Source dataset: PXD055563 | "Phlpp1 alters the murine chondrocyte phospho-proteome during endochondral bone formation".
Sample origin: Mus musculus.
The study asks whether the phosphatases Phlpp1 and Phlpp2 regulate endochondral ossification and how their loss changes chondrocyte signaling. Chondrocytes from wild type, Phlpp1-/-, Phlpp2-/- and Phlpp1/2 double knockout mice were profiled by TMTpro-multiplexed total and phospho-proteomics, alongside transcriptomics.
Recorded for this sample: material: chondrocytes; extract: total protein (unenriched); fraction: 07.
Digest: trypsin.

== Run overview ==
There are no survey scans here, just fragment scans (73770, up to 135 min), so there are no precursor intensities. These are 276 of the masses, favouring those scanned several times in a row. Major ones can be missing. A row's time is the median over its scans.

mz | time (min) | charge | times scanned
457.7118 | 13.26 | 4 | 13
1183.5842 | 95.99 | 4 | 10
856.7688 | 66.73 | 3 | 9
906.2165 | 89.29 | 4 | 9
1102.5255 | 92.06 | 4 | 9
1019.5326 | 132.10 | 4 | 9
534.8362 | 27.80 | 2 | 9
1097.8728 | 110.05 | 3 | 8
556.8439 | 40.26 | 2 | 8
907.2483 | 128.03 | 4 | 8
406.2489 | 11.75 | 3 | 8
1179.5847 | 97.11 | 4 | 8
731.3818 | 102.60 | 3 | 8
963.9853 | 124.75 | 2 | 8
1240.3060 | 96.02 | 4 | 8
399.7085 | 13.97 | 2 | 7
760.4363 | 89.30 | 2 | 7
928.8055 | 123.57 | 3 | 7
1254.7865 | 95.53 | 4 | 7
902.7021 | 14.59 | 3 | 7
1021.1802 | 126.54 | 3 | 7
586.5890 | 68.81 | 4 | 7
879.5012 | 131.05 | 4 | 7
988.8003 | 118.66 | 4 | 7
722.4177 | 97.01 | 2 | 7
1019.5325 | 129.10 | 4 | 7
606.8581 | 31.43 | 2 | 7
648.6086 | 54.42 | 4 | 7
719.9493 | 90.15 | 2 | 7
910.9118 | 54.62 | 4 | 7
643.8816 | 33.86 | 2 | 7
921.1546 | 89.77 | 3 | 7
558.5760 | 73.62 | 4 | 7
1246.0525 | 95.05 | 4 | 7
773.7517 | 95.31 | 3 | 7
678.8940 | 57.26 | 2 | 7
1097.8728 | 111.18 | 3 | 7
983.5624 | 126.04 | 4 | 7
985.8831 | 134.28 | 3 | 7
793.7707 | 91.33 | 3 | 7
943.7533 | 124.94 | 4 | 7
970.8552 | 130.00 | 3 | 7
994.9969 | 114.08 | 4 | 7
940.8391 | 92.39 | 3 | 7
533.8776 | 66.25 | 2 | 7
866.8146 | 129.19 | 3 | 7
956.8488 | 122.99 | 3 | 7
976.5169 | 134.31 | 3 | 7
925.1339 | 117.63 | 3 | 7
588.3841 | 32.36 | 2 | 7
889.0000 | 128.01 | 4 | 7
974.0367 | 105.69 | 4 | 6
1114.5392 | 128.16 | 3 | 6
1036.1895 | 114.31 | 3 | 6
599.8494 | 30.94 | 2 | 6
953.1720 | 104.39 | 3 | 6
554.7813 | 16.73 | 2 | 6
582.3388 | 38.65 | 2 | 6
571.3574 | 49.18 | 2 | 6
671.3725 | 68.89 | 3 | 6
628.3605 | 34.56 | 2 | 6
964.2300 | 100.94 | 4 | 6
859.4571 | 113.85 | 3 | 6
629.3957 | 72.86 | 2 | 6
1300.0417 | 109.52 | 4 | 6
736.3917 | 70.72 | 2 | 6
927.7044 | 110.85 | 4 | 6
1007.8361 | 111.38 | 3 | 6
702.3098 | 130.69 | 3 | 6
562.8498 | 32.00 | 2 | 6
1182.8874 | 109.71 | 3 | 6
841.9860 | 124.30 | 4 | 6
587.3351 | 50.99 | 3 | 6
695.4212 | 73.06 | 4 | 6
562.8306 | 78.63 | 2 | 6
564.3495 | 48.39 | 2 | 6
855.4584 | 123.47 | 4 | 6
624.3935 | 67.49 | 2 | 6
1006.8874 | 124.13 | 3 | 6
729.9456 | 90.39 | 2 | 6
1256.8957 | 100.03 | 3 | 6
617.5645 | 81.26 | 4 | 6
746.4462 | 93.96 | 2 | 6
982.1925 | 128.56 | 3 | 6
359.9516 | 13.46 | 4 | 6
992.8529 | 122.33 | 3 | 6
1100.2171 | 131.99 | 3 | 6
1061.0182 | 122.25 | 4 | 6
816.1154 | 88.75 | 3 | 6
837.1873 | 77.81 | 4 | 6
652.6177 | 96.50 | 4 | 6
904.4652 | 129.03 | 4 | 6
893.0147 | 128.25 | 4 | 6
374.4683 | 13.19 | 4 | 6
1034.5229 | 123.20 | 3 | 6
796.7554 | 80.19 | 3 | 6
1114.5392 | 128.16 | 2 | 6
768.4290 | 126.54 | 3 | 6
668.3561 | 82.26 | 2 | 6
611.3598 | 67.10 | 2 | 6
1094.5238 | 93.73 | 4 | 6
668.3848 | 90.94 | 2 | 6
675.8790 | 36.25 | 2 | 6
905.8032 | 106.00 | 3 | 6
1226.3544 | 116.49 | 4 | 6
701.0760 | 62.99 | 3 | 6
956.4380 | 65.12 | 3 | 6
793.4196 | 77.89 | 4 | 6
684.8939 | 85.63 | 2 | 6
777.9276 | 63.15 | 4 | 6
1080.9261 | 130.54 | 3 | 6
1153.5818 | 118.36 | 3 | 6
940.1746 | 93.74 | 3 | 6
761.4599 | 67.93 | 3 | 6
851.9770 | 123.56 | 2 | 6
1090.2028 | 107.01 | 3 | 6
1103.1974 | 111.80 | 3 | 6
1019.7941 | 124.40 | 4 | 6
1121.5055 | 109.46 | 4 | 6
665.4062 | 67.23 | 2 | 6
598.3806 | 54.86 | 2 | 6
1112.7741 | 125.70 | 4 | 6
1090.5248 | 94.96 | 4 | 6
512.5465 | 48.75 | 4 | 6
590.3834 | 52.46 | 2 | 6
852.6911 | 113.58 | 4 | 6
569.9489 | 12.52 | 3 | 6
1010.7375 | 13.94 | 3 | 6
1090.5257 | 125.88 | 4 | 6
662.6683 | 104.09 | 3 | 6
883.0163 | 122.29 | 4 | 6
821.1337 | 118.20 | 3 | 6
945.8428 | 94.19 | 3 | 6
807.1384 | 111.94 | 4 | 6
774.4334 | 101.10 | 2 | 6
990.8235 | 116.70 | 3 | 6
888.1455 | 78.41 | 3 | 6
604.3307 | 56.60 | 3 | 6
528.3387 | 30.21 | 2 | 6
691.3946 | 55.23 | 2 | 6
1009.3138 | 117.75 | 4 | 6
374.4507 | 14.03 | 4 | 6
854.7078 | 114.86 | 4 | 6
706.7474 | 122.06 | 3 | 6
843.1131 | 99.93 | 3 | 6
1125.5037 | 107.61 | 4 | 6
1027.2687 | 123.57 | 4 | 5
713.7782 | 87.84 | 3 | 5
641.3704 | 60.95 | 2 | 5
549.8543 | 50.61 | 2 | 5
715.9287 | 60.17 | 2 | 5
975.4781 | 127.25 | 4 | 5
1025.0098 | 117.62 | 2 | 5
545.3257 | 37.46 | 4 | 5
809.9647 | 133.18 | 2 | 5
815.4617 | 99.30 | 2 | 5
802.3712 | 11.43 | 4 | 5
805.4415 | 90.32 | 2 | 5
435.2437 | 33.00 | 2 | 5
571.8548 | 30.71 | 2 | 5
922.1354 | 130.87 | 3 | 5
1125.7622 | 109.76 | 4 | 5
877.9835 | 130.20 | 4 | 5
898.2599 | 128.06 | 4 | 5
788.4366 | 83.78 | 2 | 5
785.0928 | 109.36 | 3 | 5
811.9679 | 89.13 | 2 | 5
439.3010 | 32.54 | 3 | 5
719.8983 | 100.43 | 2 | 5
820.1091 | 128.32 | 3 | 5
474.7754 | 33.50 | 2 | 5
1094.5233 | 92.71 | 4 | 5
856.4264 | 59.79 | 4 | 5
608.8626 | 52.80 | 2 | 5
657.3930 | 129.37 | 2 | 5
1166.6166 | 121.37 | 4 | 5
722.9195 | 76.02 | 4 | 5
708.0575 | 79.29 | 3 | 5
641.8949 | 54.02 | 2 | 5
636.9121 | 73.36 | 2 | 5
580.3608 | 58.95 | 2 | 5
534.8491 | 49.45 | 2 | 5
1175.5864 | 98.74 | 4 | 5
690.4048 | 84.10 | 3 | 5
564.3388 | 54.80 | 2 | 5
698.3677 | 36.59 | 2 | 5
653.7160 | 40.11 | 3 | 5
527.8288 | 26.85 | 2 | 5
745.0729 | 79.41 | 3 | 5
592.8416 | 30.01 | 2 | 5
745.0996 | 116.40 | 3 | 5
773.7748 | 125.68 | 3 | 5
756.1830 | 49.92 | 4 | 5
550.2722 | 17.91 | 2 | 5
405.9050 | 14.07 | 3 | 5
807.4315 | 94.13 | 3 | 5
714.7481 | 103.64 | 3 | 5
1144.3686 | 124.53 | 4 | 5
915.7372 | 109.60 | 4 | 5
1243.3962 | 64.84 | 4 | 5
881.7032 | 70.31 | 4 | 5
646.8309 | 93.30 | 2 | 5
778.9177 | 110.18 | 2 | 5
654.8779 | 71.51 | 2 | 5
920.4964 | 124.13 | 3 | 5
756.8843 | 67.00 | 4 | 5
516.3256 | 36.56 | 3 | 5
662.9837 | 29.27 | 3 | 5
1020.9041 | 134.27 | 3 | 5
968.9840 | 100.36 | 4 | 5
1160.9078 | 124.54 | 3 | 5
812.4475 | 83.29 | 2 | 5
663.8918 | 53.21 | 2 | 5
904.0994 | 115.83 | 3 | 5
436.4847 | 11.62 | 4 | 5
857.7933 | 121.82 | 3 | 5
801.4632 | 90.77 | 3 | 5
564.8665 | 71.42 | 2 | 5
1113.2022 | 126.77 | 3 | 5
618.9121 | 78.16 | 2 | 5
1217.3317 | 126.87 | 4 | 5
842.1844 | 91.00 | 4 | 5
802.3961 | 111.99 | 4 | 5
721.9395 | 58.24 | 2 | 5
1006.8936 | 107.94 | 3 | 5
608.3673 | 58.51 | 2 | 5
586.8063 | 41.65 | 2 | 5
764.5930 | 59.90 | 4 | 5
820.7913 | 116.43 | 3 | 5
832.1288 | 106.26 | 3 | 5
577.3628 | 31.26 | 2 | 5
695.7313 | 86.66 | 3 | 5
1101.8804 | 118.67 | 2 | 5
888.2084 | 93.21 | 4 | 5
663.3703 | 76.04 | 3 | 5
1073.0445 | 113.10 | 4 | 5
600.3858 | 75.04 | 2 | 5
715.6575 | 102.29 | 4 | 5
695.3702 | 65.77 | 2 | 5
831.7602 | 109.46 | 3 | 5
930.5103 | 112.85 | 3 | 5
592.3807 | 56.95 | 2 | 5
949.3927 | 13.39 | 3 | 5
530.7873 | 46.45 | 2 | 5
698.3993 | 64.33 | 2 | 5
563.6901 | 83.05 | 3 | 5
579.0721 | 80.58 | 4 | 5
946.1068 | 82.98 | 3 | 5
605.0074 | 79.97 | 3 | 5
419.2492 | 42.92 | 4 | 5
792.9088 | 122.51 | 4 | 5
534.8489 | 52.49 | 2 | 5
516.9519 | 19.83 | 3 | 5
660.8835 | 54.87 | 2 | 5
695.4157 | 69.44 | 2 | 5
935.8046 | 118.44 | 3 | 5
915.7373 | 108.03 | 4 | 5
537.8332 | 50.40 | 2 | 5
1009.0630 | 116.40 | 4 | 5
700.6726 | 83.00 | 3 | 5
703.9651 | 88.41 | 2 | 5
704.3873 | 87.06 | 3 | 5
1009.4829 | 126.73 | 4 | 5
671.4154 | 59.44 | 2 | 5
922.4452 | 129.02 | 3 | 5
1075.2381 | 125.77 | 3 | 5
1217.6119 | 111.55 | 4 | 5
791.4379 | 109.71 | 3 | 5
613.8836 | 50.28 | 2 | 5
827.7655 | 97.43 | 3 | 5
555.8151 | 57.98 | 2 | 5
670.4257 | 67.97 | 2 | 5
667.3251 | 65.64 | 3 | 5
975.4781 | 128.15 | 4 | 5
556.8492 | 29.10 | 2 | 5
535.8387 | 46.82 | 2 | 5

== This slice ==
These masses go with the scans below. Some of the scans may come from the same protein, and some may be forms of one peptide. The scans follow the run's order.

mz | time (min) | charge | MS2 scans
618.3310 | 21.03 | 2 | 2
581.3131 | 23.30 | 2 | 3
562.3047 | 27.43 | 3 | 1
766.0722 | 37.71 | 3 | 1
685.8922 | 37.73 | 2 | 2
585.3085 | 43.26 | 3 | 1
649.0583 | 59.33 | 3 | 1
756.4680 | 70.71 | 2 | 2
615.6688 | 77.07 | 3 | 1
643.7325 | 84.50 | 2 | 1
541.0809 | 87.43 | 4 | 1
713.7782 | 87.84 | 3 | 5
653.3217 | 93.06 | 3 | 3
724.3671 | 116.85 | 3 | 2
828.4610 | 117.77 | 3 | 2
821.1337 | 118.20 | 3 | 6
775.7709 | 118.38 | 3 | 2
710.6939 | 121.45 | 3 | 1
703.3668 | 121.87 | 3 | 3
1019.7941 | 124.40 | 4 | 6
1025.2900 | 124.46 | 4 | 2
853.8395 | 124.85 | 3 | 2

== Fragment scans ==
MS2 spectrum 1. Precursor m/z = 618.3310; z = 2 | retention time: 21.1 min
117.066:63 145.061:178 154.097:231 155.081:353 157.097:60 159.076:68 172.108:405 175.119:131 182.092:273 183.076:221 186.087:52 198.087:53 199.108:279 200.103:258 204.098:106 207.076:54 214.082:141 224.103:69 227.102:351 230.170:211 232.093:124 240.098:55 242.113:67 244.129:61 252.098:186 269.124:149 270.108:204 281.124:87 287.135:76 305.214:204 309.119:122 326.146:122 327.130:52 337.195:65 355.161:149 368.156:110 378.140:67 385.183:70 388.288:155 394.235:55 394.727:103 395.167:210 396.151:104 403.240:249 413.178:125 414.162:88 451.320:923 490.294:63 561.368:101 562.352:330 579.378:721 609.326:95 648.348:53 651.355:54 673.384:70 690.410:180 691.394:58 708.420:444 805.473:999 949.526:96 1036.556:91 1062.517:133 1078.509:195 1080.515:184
Peak labels: 451.32 is y1 +K(tmtpro), 579.38 is y2 +Q, 708.42 is y3 +E, 805.47 is y4 +P, 403.24 is y4^2, 949.53 is y6 +GS, 1036.56 is y7 +S, 200.10 is b2 +QA, 287.14 is b3 +S, 561.37 is y2-H2O, 562.35 is y2-NH3, 690.41 is y3-H2O, 691.39 is y3-NH3, 394.24 is y4-H2O^2, 394.73 is y4-NH3^2, 182.09 is b2-H2O, 183.08 is b2-NH3, 269.12 is b3-H2O, 270.11 is b3-NH3, 326.15 is b4-H2O, 327.13 is b4-NH3, 413.18 is b5-H2O, 414.16 is b5-NH3, 172.11 is a2, 609.33 is p-H2O^2, 117.07 is int(SG-CO), 145.06 is int(SG), 159.08 is int(AS), 199.11 is int(PE-CO), 214.08 is int(SGS-H2O), 224.10 is int(GSP-H2O), 227.10 is int(PE), 232.09 is int(SGS), 242.11 is int(GSP), 355.16 is int(PEQ), 305.21 is intact tag
Matches: {"QASGSPEQK(tmtpro)": "99%"}

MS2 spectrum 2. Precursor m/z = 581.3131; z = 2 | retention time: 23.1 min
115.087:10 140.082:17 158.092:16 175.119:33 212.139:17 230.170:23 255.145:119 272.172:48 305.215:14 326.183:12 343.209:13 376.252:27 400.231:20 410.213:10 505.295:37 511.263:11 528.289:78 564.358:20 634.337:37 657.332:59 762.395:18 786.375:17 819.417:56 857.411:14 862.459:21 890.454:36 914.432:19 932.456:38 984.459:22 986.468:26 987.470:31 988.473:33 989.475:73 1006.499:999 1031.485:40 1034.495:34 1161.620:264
Peak labels: 175.12 is y1 +R, 272.17 is y2 +P, 343.21 is y3 +A, 400.23 is y4 +G, 528.29 is y5 +Q, 657.33 is y6 +E, 786.38 is y7 +E, 376.25 is b1 +(tmtpro)-A, 505.30 is b2 +E, 634.34 is b3 +E, 762.40 is b4 +Q, 819.42 is b5 +G, 890.45 is b6 +A, 158.09 is y1-NH3, 255.15 is y2-NH3, 326.18 is y3-NH3, 511.26 is y5-NH3, 862.46 is a6, 1161.62 is p, 305.22 is intact tag
Matches: {"(tmtpro)-AEEQGAPR": "99%"}

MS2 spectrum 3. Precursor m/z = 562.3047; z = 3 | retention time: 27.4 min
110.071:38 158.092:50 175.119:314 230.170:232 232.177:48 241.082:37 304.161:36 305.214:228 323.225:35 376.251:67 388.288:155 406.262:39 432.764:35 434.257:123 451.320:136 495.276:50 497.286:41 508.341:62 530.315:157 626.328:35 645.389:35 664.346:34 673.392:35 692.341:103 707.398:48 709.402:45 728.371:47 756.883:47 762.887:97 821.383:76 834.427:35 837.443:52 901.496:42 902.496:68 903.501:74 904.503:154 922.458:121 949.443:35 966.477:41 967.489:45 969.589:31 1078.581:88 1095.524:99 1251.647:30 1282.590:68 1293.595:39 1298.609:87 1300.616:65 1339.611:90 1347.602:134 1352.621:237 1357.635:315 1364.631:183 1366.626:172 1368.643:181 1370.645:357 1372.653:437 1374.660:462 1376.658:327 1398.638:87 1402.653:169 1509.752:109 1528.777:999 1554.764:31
Peak labels: 175.12 is y1 +R, 304.16 is y2 +E, 432.76 is y4^2 +QK(tmtpro), 497.29 is y5^2 +E, 1251.65 is y7 +EE, 626.33 is y7^2, 434.26 is b1 +(tmtpro)-E, 692.34 is b3 +EE, 821.38 is b4 +E, 949.44 is b5 +Q, 158.09 is y1-NH3, 406.26 is a1, 664.35 is a3, 305.21 is intact tag
Matches: {"(tmtpro)-EEEEQK(tmtpro)ER": "90%"}

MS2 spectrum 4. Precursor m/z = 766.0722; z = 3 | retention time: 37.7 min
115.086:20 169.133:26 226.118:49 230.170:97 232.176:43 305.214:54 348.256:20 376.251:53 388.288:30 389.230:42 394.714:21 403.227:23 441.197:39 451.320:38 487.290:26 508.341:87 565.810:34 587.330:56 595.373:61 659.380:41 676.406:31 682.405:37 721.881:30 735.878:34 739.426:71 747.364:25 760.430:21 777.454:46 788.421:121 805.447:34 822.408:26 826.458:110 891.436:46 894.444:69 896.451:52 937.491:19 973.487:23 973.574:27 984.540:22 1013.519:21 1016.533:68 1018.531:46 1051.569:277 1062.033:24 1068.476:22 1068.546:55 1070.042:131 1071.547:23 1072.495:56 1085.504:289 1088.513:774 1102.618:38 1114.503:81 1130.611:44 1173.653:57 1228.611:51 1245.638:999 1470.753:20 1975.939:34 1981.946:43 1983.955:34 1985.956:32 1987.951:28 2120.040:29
Peak labels: 451.32 is y1 +K(tmtpro), 508.34 is y2 +G, 595.37 is y3 +S, 682.41 is y4 +S, 739.43 is y5 +G, 826.46 is y6 +S, 1051.57 is y8 +PQ, 376.25 is b1 +(tmtpro)-A, 676.41 is b4 +GSR, 805.45 is b5 +E, 403.23 is b5^2, 1130.61 is b8 +PVE, 565.81 is b8^2, 1245.64 is b9 +D, 1470.75 is b11 +PQ, 735.88 is b11^2, 937.49 is y7-NH3, 659.38 is b4-NH3, 788.42 is b5-NH3, 394.71 is b5-NH3^2, 984.54 is b7-NH3, 1228.61 is b9-NH3, 348.26 is a1, 777.45 is a5, 1102.62 is a8, 226.12 is int(PQ), 441.20 is int(PVED), 305.21 is intact tag
Matches: {"(tmtpro)-AGSREPVEDPQSGSSGK(tmtpro)": "99%"}

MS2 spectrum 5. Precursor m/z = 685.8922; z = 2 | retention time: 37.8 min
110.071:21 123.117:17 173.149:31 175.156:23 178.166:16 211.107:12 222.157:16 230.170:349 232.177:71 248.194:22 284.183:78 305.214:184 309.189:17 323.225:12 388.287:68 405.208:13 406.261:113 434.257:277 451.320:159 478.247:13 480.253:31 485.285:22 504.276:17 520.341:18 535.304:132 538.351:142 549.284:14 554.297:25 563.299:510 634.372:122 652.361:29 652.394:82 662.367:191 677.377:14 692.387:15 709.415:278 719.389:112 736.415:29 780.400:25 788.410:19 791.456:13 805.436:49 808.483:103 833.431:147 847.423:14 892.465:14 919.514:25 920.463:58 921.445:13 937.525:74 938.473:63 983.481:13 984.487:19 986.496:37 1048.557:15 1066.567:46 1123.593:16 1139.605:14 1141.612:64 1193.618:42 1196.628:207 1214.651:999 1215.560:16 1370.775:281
Peak labels: 451.32 is y1 +K(tmtpro), 538.35 is y2 +S, 652.39 is y3 +N, 709.42 is y4 +G, 808.48 is y5 +V, 937.53 is y6 +E, 434.26 is b1 +(tmtpro)-E, 563.30 is b2 +E, 662.37 is b3 +V, 719.39 is b4 +G, 833.43 is b5 +N, 920.46 is b6 +S, 520.34 is y2-H2O, 692.39 is y4-NH3, 791.46 is y5-NH3, 919.51 is y6-H2O, 406.26 is a1, 535.30 is a2, 634.37 is a3, 805.44 is a5, 892.47 is a6, 677.38 is p-NH3^2, 1370.78 is p, 305.21 is intact tag
Matches: {"(tmtpro)-EEVGNSK(tmtpro)": "99%"}

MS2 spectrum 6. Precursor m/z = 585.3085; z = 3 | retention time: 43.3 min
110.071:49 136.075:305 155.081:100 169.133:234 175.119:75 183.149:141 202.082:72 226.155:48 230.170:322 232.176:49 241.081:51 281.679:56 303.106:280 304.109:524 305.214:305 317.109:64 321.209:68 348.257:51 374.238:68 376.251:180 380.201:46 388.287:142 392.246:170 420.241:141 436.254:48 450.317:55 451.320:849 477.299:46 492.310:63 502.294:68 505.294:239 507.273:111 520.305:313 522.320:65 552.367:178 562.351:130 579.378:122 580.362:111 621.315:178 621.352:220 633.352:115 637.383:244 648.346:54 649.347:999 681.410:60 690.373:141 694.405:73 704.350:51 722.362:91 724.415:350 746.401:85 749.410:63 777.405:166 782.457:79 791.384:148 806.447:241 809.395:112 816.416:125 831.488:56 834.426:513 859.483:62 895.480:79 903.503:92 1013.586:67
Peak labels: 451.32 is y1 +K(tmtpro), 552.37 is y2 +T, 681.41 is y3 +E, 782.46 is y4 +T, 420.24 is b1 +(tmtpro)-D, 507.27 is b2 +S, 621.32 is b3 +N, 722.36 is b4 +T, 809.40 is b5 +S, 704.35 is b4-H2O, 791.38 is b5-H2O, 392.25 is a1, 136.08 is imm(Y), 305.21 is intact tag
Matches: {"(tmtpro)-DSNTSYTETK(tmtpro)": "99%"}

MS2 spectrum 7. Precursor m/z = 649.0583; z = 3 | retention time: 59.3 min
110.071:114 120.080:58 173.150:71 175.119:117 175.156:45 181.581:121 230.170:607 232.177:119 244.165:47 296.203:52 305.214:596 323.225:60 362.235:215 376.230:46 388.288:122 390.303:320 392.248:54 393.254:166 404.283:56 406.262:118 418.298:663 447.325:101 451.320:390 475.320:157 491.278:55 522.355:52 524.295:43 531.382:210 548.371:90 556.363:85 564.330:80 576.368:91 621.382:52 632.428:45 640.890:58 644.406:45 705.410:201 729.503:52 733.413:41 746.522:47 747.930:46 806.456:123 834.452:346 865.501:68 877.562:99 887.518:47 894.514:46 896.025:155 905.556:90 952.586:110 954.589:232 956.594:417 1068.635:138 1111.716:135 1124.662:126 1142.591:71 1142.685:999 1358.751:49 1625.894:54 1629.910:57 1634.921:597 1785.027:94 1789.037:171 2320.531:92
Peak labels: 451.32 is y1 +K(tmtpro), 1111.72 is y4 +PMK(tmtpro), 556.36 is y4^2, 362.24 is b1 +(tmtpro)-G, 475.32 is b2 +I, 576.37 is b3 +T, 705.41 is b4 +E, 834.45 is b5 +E, 747.93 is b8^2 +PMK(tmtpro), 447.33 is a2, 548.37 is a3, 806.46 is a5, 305.21 is intact tag
Matches: {"(tmtpro)-GITEEPMK(tmtpro)K(tmtpro)": "99%"}

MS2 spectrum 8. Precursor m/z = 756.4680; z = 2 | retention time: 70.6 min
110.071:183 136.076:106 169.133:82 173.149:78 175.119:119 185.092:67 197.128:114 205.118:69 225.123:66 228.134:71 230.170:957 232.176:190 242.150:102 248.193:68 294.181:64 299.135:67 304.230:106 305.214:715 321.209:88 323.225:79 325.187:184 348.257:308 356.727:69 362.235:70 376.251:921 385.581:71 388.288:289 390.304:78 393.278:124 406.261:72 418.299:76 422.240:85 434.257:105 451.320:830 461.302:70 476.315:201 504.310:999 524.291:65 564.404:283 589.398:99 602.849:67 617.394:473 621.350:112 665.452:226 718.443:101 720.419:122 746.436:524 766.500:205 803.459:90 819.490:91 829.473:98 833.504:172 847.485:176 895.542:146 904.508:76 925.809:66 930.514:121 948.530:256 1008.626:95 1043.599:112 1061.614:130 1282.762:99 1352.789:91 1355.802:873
Peak labels: 451.32 is y1 +K(tmtpro), 564.40 is y2 +L, 665.45 is y3 +T, 766.50 is y4 +T, 895.54 is y5 +E, 1008.63 is y6 +L, 376.25 is b1 +(tmtpro)-A, 504.31 is b2 +Q, 617.39 is b3 +L, 746.44 is b4 +E, 847.49 is b5 +T, 948.53 is b6 +T, 1061.61 is b7 +L, 829.47 is b5-H2O, 930.51 is b6-H2O, 1043.60 is b7-H2O, 348.26 is a1, 476.32 is a2, 589.40 is a3, 718.44 is a4, 819.49 is a5, 242.15 is int(QL), 305.21 is intact tag
Matches: {"(tmtpro)-AQLETTLK(tmtpro)": "99%"}

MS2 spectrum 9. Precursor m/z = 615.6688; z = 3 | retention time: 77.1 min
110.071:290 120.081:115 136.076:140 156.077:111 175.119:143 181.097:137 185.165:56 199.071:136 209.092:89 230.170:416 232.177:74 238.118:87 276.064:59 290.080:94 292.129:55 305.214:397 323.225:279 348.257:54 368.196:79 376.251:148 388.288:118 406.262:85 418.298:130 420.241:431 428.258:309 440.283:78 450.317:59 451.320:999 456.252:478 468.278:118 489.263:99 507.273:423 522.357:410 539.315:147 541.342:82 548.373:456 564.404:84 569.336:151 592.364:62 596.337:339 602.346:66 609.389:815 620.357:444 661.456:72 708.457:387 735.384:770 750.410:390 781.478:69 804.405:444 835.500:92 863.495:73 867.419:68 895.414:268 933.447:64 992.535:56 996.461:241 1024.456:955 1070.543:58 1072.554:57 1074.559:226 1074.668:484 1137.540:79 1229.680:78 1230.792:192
Peak labels: 451.32 is y1 +K(tmtpro), 522.36 is y2 +A, 609.39 is y3 +S, 708.46 is y4 +V, 420.24 is b1 +(tmtpro)-N(deam), 507.27 is b2 +S, 620.36 is b3 +L, 735.38 is b4 +D, 895.41 is b5 +C(cam), 1024.46 is b6 +E, 1137.54 is b7 +I, 489.26 is b2-H2O, 602.35 is b3-H2O, 592.36 is a3, 867.42 is a5, 996.46 is a6, 276.06 is int(DC(cam)), 290.08 is int(C(cam)E), 305.21 is intact tag
Matches: {"(tmtpro)-N(deam)SLDC(cam)EIVSAK(tmtpro)": "99%"}

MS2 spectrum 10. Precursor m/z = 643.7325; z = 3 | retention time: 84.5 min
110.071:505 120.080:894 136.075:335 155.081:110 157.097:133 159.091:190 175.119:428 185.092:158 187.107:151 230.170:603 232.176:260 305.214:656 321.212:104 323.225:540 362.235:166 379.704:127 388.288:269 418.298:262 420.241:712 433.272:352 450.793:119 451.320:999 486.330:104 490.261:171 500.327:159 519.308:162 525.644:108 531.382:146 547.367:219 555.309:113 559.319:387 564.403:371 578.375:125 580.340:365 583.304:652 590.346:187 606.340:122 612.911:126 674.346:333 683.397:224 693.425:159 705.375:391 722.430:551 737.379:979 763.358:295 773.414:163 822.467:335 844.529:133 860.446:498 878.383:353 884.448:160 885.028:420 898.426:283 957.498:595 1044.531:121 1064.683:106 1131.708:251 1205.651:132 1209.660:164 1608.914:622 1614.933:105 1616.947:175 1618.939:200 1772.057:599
Peak labels: 451.32 is y1 +K(tmtpro), 564.40 is y2 +L, 612.91 is y5^2 +IK(tmtpro)D, 362.24 is b1 +(tmtpro)-G, 590.35 is b3 +LD, 705.38 is b4 +D, 683.40 is b7^2 +IK(tmtpro)D, 305.21 is intact tag
Matches: {"(tmtpro)-GLDDIK(tmtpro)DLK(tmtpro)": "90%"}

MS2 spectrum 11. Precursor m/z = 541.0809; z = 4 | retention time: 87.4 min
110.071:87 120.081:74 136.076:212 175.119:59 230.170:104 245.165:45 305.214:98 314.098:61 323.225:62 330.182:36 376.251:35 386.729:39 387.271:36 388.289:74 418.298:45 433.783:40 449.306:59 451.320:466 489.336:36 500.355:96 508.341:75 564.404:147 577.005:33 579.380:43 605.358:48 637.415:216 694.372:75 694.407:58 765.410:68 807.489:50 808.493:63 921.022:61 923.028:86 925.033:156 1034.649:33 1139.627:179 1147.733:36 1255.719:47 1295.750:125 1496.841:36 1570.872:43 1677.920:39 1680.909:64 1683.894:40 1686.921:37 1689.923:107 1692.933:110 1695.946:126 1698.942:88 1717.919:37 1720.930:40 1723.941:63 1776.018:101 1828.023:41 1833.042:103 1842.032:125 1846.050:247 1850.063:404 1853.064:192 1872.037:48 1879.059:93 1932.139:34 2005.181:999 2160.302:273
Peak labels: none made
Matches: no confident match

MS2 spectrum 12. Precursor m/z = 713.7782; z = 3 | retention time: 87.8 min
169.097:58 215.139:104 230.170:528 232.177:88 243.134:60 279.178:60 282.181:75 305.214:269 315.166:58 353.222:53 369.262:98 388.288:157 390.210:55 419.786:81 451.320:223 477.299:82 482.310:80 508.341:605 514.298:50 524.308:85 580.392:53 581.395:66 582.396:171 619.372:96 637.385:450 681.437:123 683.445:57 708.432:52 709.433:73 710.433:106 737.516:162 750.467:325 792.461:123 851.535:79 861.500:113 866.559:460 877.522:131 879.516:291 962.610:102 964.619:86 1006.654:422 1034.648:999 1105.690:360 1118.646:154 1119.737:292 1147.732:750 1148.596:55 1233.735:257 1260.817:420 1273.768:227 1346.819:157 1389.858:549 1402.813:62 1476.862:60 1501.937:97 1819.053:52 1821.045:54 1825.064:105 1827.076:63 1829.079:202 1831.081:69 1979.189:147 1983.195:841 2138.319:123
Peak labels: 451.32 is y1 +K(tmtpro), 508.34 is y2 +G, 637.39 is y3 +E, 750.47 is y4 +L, 879.52 is y5 +E, 1273.77 is y9, 1402.81 is y10 +E, 737.52 is b1 +(tmtpro)-K(tmtpro), 369.26 is b1^2, 866.56 is b2 +E, 482.31 is b3^2 +P, 1034.65 is b4 +A, 1147.73 is b5 +L, 1260.82 is b6 +L, 1389.86 is b7 +E, 619.37 is y3-H2O, 861.50 is y5-H2O, 1006.65 is a4, 1119.74 is a5, 169.10 is int(PA), 215.14 is int(LE-CO), 243.13 is int(LE), 282.18 is int(PAL), 524.31 is int(PALLE), 305.21 is intact tag
Matches: {"(tmtpro)-K(tmtpro)EPALLELEGK(tmtpro)": "99%"}

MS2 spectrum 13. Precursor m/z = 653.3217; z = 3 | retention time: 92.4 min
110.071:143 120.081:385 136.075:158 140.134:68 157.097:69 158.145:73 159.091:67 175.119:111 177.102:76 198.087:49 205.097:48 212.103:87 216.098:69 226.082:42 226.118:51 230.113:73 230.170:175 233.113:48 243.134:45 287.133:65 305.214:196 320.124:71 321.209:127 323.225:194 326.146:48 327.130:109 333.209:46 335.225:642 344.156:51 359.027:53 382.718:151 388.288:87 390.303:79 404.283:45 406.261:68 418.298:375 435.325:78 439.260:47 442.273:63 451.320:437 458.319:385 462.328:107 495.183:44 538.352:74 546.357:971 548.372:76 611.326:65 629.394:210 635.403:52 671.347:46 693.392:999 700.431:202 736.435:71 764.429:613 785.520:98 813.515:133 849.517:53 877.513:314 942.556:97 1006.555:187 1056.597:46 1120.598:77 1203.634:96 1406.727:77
Peak labels: 233.11 is y2 +VD, 418.30 is b1 +(tmtpro)-L, 546.36 is b2 +Q, 693.39 is b3 +M(ox), 764.43 is b4 +A, 877.51 is b5 +I, 1006.56 is b6 +E, 1120.60 is b7 +N, 1406.73 is b10 +TQG, 629.39 is b3-CH4SO, 700.43 is b4-CH4SO, 813.52 is b5-CH4SO, 942.56 is b6-CH4SO, 1056.60 is b7-CH4SO, 1203.63 is b8-H2O, 390.30 is a1, 736.44 is a4, 849.52 is a5, 157.10 is int(GV), 177.10 is int(GF-CO), 198.09 is int(NT-H2O), 205.10 is int(GF), 212.10 is int(TQ-H2O), 216.10 is int(NT), 230.11 is int(TQ), 243.13 is int(IE), 287.13 is int(TQG), 320.12 is int(GFD), 326.15 is int(NTQ-H2O), 344.16 is int(NTQ), 120.08 is imm(F), 305.21 is intact tag
Matches: {"(tmtpro)-LQM(ox)AIENTQGFDGVD": "99%"}

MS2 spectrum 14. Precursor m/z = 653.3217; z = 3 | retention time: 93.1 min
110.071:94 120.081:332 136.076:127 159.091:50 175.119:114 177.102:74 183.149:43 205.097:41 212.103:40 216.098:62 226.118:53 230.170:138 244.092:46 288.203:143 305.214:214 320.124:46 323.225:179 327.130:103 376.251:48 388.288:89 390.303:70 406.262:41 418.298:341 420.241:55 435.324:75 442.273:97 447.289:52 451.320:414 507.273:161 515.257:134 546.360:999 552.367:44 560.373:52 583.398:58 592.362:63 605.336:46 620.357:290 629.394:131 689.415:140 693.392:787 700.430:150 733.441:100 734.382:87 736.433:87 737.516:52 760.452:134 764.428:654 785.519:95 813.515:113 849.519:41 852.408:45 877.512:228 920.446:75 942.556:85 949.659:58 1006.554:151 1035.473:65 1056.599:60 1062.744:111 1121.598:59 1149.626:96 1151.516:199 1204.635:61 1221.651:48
Same precursor as scan 13. The peaks in common include scan 13's b1, b2, b3, b4, b5 and b6.
Peak labels: 418.30 is b1 +(tmtpro)-L, 546.36 is b2 +Q, 693.39 is b3 +M(ox), 764.43 is b4 +A, 877.51 is b5 +I, 1006.55 is b6 +E, 1221.65 is b8 +NT, 629.39 is b3-CH4SO, 700.43 is b4-CH4SO, 813.52 is b5-CH4SO, 942.56 is b6-CH4SO, 1056.60 is b7-CH4SO, 390.30 is a1, 736.43 is a4, 849.52 is a5, 177.10 is int(GF-CO), 205.10 is int(GF), 216.10 is int(NT), 244.09 is int(EN), 320.12 is int(GFD), 120.08 is imm(F), 305.21 is intact tag
Matches: {"(tmtpro)-LQM(ox)AIENTQGFDGVD": "99%"}

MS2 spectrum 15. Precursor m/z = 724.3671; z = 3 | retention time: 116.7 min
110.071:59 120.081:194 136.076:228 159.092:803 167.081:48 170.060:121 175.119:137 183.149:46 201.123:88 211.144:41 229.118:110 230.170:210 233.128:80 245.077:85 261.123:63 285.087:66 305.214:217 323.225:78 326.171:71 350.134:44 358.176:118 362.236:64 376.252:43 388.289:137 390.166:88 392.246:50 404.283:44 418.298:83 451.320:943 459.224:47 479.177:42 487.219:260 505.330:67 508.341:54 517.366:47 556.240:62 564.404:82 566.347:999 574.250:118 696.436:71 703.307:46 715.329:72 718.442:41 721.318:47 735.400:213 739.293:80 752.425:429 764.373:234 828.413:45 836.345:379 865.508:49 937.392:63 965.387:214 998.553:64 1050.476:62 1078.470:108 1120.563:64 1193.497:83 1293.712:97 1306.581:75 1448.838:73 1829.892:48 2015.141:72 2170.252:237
Peak labels: 451.32 is y1 +K(tmtpro), 566.35 is y2 +D, 752.43 is y3 +W, 865.51 is y4 +L, 1829.89 is y12, 229.12 is b2 +LD, 828.41 is b7, 1306.58 is b11, 735.40 is y3-NH3, 201.12 is a2, 183.15 is int(LP-CO), 211.14 is int(LP), 233.13 is int(PY-CO), 245.08 is int(DE), 261.12 is int(PY), 326.17 is int(DLP), 350.13 is int(SFD), 358.18 is int(PPY), 390.17 is int(PYE), 479.18 is int(ESFD), 487.22 is int(PPYE), 574.25 is int(PPYES), 721.32 is int(PPYESF), 739.29 is int(PYESFD), 120.08 is imm(F), 136.08 is imm(Y), 159.09 is imm(W), 305.21 is intact tag
Matches: {"LDLPPYESFDELWDK(tmtpro)": "99%"}

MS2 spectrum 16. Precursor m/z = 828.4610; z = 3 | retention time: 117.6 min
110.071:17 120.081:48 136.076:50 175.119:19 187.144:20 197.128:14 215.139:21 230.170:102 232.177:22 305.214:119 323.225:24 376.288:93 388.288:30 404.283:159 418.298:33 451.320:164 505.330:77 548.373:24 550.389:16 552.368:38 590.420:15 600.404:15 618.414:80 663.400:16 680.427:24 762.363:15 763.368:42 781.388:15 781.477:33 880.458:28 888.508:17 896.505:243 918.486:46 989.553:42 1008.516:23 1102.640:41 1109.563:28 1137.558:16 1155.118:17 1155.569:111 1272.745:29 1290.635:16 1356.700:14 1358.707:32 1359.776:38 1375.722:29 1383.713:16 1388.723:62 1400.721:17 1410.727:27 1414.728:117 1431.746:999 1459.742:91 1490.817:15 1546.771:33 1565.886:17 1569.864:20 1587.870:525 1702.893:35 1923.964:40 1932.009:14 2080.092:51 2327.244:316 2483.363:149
Peak labels: none made
Matches: unknown

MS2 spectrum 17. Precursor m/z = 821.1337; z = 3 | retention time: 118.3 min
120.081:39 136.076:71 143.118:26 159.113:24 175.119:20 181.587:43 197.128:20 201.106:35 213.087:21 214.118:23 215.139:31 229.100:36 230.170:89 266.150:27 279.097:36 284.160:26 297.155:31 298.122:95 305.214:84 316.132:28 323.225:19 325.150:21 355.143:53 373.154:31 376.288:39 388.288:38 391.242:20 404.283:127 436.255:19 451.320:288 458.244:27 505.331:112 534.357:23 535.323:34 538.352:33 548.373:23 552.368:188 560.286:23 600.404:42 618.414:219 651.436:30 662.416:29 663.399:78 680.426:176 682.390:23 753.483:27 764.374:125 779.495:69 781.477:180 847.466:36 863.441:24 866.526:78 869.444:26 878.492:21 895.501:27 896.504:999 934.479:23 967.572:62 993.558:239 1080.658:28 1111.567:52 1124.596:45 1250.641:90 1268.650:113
Peak labels: 451.32 is y1 +K(tmtpro), 552.37 is y2 +T, 680.43 is y3 +Q, 779.50 is y4 +V, 866.53 is y5 +S, 967.57 is y6 +T, 1080.66 is y7 +L, 404.28 is b1 +(tmtpro)-V, 505.33 is b2 +T, 618.41 is b3 +L, 781.48 is b4 +Y, 896.50 is b5 +D, 993.56 is b6 +P, 1124.60 is b7 +M, 1268.65 is b9 +SG, 534.36 is y2-H2O, 662.42 is y3-H2O, 663.40 is y3-NH3, 600.40 is b3-H2O, 878.49 is b5-H2O, 1250.64 is b9-H2O, 376.29 is a1, 753.48 is a4, 197.13 is int(TL-H2O), 201.11 is int(PM-CO), 213.09 is int(DP), 215.14 is int(TL), 229.10 is int(PM), 279.10 is int(YD), 298.12 is int(PMS-H2O), 316.13 is int(PMS), 373.15 is int(PMSG), 136.08 is imm(Y), 305.21 is intact tag
Matches: {"(tmtpro)-VTLYDPMSGILTSVQTK(tmtpro)": "99%"}

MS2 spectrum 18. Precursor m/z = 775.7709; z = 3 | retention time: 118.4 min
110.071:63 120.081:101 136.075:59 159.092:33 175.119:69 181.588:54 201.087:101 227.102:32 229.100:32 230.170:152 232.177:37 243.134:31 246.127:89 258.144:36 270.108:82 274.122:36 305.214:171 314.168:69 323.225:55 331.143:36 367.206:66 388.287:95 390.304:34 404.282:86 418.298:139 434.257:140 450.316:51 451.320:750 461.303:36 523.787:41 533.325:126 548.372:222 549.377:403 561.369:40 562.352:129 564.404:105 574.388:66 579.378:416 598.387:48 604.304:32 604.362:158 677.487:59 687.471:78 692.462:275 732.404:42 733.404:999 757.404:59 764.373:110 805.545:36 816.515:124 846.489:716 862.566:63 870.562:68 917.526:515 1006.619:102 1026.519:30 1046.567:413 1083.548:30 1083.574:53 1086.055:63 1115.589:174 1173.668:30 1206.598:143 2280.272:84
Peak labels: 451.32 is y1 +K(tmtpro), 579.38 is y2 +Q, 692.46 is y3 +I, 805.55 is y4 +L, 862.57 is y5 +G, 1006.62 is y7 +GS, 434.26 is b1 +(tmtpro)-E, 533.33 is b2 +V, 604.36 is b3 +A, 733.40 is b4 +E, 846.49 is b5 +L, 917.53 is b6 +A, 1046.57 is b7 +E, 1206.60 is b8 +C(cam), 561.37 is y2-H2O, 562.35 is y2-NH3, 201.09 is int(AE), 243.13 is int(EL), 246.13 is int(C(cam)I-CO), 258.14 is int(IGS), 274.12 is int(C(cam)I), 331.14 is int(C(cam)IG), 305.21 is intact tag
Matches: {"(tmtpro)-EVAELAEC(cam)IGSGLIQK(tmtpro)": "99%"}

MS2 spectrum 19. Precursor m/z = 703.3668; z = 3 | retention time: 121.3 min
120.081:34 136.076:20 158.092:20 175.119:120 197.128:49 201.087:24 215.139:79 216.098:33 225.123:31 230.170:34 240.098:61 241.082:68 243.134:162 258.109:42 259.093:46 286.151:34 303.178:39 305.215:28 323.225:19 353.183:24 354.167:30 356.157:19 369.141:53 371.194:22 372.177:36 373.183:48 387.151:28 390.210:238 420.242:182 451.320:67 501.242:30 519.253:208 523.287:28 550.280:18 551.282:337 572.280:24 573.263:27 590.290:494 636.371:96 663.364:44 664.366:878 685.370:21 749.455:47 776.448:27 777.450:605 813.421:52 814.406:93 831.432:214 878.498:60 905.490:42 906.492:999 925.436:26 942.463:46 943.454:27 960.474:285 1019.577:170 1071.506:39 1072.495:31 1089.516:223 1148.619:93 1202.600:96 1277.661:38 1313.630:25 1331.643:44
Peak labels: 175.12 is y1 +R, 303.18 is y2 +Q, 390.21 is y3 +S, 519.25 is y4 +E, 590.29 is y5 +A, 831.43 is y7 +QL, 960.47 is y8 +E, 1089.52 is y9 +E, 1202.60 is y10 +L, 1331.64 is y11 +E, 420.24 is b1 +(tmtpro)-D, 551.28 is b2 +M, 664.37 is b3 +L, 777.45 is b4 +L, 906.49 is b5 +E, 1019.58 is b6 +L, 1148.62 is b7 +E, 1277.66 is b8 +E, 158.09 is y1-NH3, 286.15 is y2-NH3, 373.18 is y3-NH3, 501.24 is y4-H2O, 572.28 is y5-H2O, 573.26 is y5-NH3, 685.37 is y6-H2O, 813.42 is y7-H2O, 814.41 is y7-NH3, 942.46 is y8-H2O, 943.45 is y8-NH3, 1071.51 is y9-H2O, 1072.50 is y9-NH3, 1313.63 is y11-H2O, 523.29 is a2, 636.37 is a3, 749.46 is a4, 878.50 is a5, 201.09 is int(AE), 215.14 is int(LE-CO), 216.10 is int(SQ), 225.12 is int(LE-H2O), 240.10 is int(EQ-H2O), 241.08 is int(EE-H2O), 243.13 is int(LE), 258.11 is int(EQ), 259.09 is int(EE), 353.18 is int(EQL-H2O), 354.17 is int(ELE-H2O), 369.14 is int(EEQ-H2O), 371.19 is int(EQL), 372.18 is int(ELE), 387.15 is int(EEQ), 305.22 is intact tag
Matches: {"(tmtpro)-DMLLELEEQLAESQR": "99%"}

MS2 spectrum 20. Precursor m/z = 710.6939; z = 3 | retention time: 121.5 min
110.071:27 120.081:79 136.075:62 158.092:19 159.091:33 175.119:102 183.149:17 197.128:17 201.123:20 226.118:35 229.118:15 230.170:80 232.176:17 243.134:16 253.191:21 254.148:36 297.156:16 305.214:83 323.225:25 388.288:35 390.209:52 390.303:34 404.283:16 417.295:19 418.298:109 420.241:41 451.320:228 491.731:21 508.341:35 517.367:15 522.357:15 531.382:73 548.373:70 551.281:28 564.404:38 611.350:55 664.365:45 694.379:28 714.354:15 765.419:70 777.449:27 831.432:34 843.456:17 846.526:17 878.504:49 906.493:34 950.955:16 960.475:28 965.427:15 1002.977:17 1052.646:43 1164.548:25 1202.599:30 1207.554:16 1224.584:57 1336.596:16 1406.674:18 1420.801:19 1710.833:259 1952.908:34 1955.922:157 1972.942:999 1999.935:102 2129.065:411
Relative to scan 19, this peptide measures about 21.98 Da heavier. The peaks in common include that scan's b2, b3, b4, b5, y1, y3, y7 and y8. Shifted by that mass: that scan's y10 to 1224.58.
Peak labels: 175.12 is y1 +R, 390.21 is y3 +SQ, 831.43 is y7, 960.48 is y8 +E, 1224.58 is y10 +LE(na), 1710.83 is y14, 420.24 is b1 +(tmtpro)-D, 551.28 is b2 +M, 664.37 is b3 +L, 777.45 is b4 +L, 906.49 is b5 +E, 158.09 is y1-NH3, 1207.55 is y10-NH3, 1336.60 is y11-NH3, 305.21 is intact tag
Matches: {"(tmtpro)-DMLLELEEQLAESQR and a sodium ion in place of a proton (+21.982 Da), position not fixed by the fragments": "90%"}

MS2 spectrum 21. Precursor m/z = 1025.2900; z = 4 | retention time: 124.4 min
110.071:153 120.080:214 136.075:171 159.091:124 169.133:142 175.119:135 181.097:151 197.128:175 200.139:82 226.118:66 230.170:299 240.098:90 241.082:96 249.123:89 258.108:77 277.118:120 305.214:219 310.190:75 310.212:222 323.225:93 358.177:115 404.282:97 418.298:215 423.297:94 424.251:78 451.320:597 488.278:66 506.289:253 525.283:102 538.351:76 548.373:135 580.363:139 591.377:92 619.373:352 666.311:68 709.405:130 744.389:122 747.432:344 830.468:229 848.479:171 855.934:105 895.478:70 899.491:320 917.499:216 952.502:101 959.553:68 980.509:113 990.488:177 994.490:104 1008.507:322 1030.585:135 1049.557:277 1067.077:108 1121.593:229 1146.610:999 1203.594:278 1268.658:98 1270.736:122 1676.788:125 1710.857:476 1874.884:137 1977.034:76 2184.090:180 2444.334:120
Peak labels: 451.32 is y1 +K(tmtpro), 580.36 is y2 +E, 709.41 is y3 +E, 895.48 is y4 +W, 952.50 is y5 +G, 1049.56 is y6 +P, 525.28 is y6^2, 1146.61 is y7 +P, 506.29 is b3 +(tmtpro)-GGS, 619.37 is b4 +L, 747.43 is b5 +Q, 848.48 is b6 +T, 1008.51 is b7 +C(cam), 1121.59 is b8 +I, 1268.66 is b9 +F, 1676.79 is b12 +EE(na)Q, 1874.88 is b14 +PT, 2184.09 is b17 +LPV, 488.28 is b3-H2O, 830.47 is b6-H2O, 591.38 is a4, 980.51 is a7, 169.13 is int(PV-CO), 197.13 is int(PV), 226.12 is int(QP), 249.12 is int(FE-CO), 277.12 is int(FE), 310.21 is int(LPV), 423.30 is int(LPVL), 120.08 is imm(F), 159.09 is imm(W), 305.21 is intact tag
Matches: {"(tmtpro)-GGSLQTC(cam)IFEEQPTLPVLLPTSSGLPPGWEEK(tmtpro) with a sodium ion in place of a proton (+21.982 Da) (unlocalised)": "90%"}

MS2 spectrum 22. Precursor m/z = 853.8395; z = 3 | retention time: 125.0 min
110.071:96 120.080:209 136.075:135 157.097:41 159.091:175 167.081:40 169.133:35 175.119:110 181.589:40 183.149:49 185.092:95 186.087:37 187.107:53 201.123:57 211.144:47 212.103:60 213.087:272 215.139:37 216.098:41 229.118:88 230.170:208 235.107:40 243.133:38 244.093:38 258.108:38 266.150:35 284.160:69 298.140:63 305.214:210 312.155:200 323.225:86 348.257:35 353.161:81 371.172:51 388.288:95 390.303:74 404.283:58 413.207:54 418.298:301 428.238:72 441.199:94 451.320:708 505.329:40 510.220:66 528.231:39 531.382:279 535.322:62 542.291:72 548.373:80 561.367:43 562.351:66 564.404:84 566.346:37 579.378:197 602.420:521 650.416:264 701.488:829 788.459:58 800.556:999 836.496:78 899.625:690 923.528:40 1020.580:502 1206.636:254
Peak labels: 451.32 is y1 +K(tmtpro), 579.38 is y2 +Q, 650.42 is y3 +A, 836.50 is y4 +W, 923.53 is y5 +S, 1020.58 is y6 +P, 418.30 is b1 +(tmtpro)-L, 531.38 is b2 +I, 602.42 is b3 +A, 701.49 is b4 +V, 800.56 is b5 +V, 899.63 is b6 +V, 561.37 is y2-H2O, 562.35 is y2-NH3, 390.30 is a1, 157.10 is int(PS-CO), 167.08 is int(PS-H2O), 183.15 is int(LP-CO), 185.09 is int(PS), 201.12 is int(SL), 211.14 is int(LP), 213.09 is int(PD), 229.12 is int(VE), 312.16 is int(VPD), 353.16 is int(PSW-H2O), 371.17 is int(PSW), 441.20 is int(PDVE), 528.23 is int(PDVES), 159.09 is imm(W), 305.21 is intact tag
Matches: {"(tmtpro)-LIAVVVPDVESLPSWAQK(tmtpro)": "99%"}

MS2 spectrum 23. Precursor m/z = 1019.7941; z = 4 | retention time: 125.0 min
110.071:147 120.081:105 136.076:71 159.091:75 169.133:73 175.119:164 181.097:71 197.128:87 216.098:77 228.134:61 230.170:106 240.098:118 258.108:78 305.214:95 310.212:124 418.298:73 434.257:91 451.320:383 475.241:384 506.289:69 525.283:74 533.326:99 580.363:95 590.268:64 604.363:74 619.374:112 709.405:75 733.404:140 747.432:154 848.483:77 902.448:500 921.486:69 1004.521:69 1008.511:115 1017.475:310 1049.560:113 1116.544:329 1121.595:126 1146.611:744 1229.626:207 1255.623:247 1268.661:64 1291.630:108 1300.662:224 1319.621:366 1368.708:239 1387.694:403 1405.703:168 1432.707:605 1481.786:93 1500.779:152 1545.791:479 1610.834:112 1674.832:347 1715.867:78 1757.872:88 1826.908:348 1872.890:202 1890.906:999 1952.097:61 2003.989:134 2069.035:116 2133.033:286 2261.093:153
Compared with scan 21, this peptide measures about 21.98 Da lighter. The peaks in common include scan 21's b8, b9, y1, y2, y3, y6, y6^2 and y7.
Peak labels: 451.32 is y1 +K(tmtpro), 580.36 is y2 +E, 709.41 is y3 +E, 1049.56 is y6 +PGW, 525.28 is y6^2, 1146.61 is y7 +P, 506.29 is b3 +(tmtpro)-GGS, 619.37 is b4 +L, 747.43 is b5 +Q, 848.48 is b6 +T, 1008.51 is b7 +C(cam), 1121.60 is b8 +I, 1268.66 is b9 +F, 120.08 is imm(F), 159.09 is imm(W), 305.21 is intact tag
Matches: {"(tmtpro)-GGSLQTC(cam)IFEEQPTLPVLLPTSSGLPPGWEEK(tmtpro)": "90%"}

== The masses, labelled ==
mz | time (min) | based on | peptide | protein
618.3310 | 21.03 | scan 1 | QASGSPEQK(tmtpro) | Lrrfip1
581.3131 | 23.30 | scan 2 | (tmtpro)-AEEQGAPR | Acin1
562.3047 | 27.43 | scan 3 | (tmtpro)-EEEEQK(tmtpro)ER | Acin1
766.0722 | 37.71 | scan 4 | (tmtpro)-AGSREPVEDPQSGSSGK(tmtpro) | Lrrfip1
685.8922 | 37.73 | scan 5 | (tmtpro)-EEVGNSK(tmtpro) | Lrrfip1
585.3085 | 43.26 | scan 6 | (tmtpro)-DSNTSYTETK(tmtpro) | Acin1
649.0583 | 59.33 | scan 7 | (tmtpro)-GITEEPMK(tmtpro)K(tmtpro) | Acin1
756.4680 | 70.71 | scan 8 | (tmtpro)-AQLETTLK(tmtpro) | Mov10
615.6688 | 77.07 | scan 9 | (tmtpro)-N(deam)SLDC(cam)EIVSAK(tmtpro) | Cap1
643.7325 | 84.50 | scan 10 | (tmtpro)-GLDDIK(tmtpro)DLK(tmtpro) | Mov10
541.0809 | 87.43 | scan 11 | unknown | -
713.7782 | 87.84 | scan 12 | (tmtpro)-K(tmtpro)EPALLELEGK(tmtpro) | Cap1
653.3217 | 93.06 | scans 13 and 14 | (tmtpro)-LQM(ox)AIENTQGFDGVD | Nedd4
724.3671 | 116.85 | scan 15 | LDLPPYESFDELWDK(tmtpro) | Nedd4
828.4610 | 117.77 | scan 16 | unknown | -
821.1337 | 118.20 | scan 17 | (tmtpro)-VTLYDPMSGILTSVQTK(tmtpro) | Nedd4
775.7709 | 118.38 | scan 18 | (tmtpro)-EVAELAEC(cam)IGSGLIQK(tmtpro) | Acsl1
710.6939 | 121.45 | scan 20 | (tmtpro)-DMLLELEEQLAESQR and a sodium ion in place of a proton (+21.982 Da), position not fixed by the fragments | Lrrfip1
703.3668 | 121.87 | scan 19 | (tmtpro)-DMLLELEEQLAESQR | Lrrfip1
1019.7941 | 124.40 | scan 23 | (tmtpro)-GGSLQTC(cam)IFEEQPTLPVLLPTSSGLPPGWEEK(tmtpro) | Nedd4
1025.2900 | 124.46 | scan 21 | (tmtpro)-GGSLQTC(cam)IFEEQPTLPVLLPTSSGLPPGWEEK(tmtpro) + a sodium ion in place of a proton (+21.982 Da) (site open) | Nedd4
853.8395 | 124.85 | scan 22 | (tmtpro)-LIAVVVPDVESLPSWAQK(tmtpro) | Acsl1

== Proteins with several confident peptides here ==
- Scans 1, 4, 5, 19 and 20: 4 peptides of Leucine-rich repeat flightless-interacting protein 1 (Lrrfip1, Q3UZ39). These scans cover residues 141-155, 601-609, 612-628 and 715-721 of its 729 residues.
- Scans 2, 3, 6 and 7: 4 peptides of Apoptotic chromatin condensation inducer in the nucleus (Acin1, Q9JIX8). These scans cover residues 541-549, 663-672, 1107-1114 and 1255-1262 of its 1338 residues.
- Scans 8 and 10: 2 peptides of Putative helicase MOV-10 (Mov10, P23249). These scans cover residues 326-333 and 854-862 of its 1004 residues.
- Scans 9 and 12: 2 peptides of Adenylyl cyclase-associated protein 1 (Cap1, P40124). These scans cover residues 316-326 and 422-432 of its 474 residues.
- Scans 13, 14, 15, 17, 21 and 23: 4 peptides of E3 ubiquitin-protein ligase NEDD4 (Nedd4, P46935). These scans cover residues 105-121, 383-414 and 858-887 of its 887 residues.
- Scans 18 and 22: 2 peptides of Long-chain-fatty-acid--CoA ligase 1 (Acsl1, P41216). These scans cover residues 126-141 and 598-615 of its 699 residues.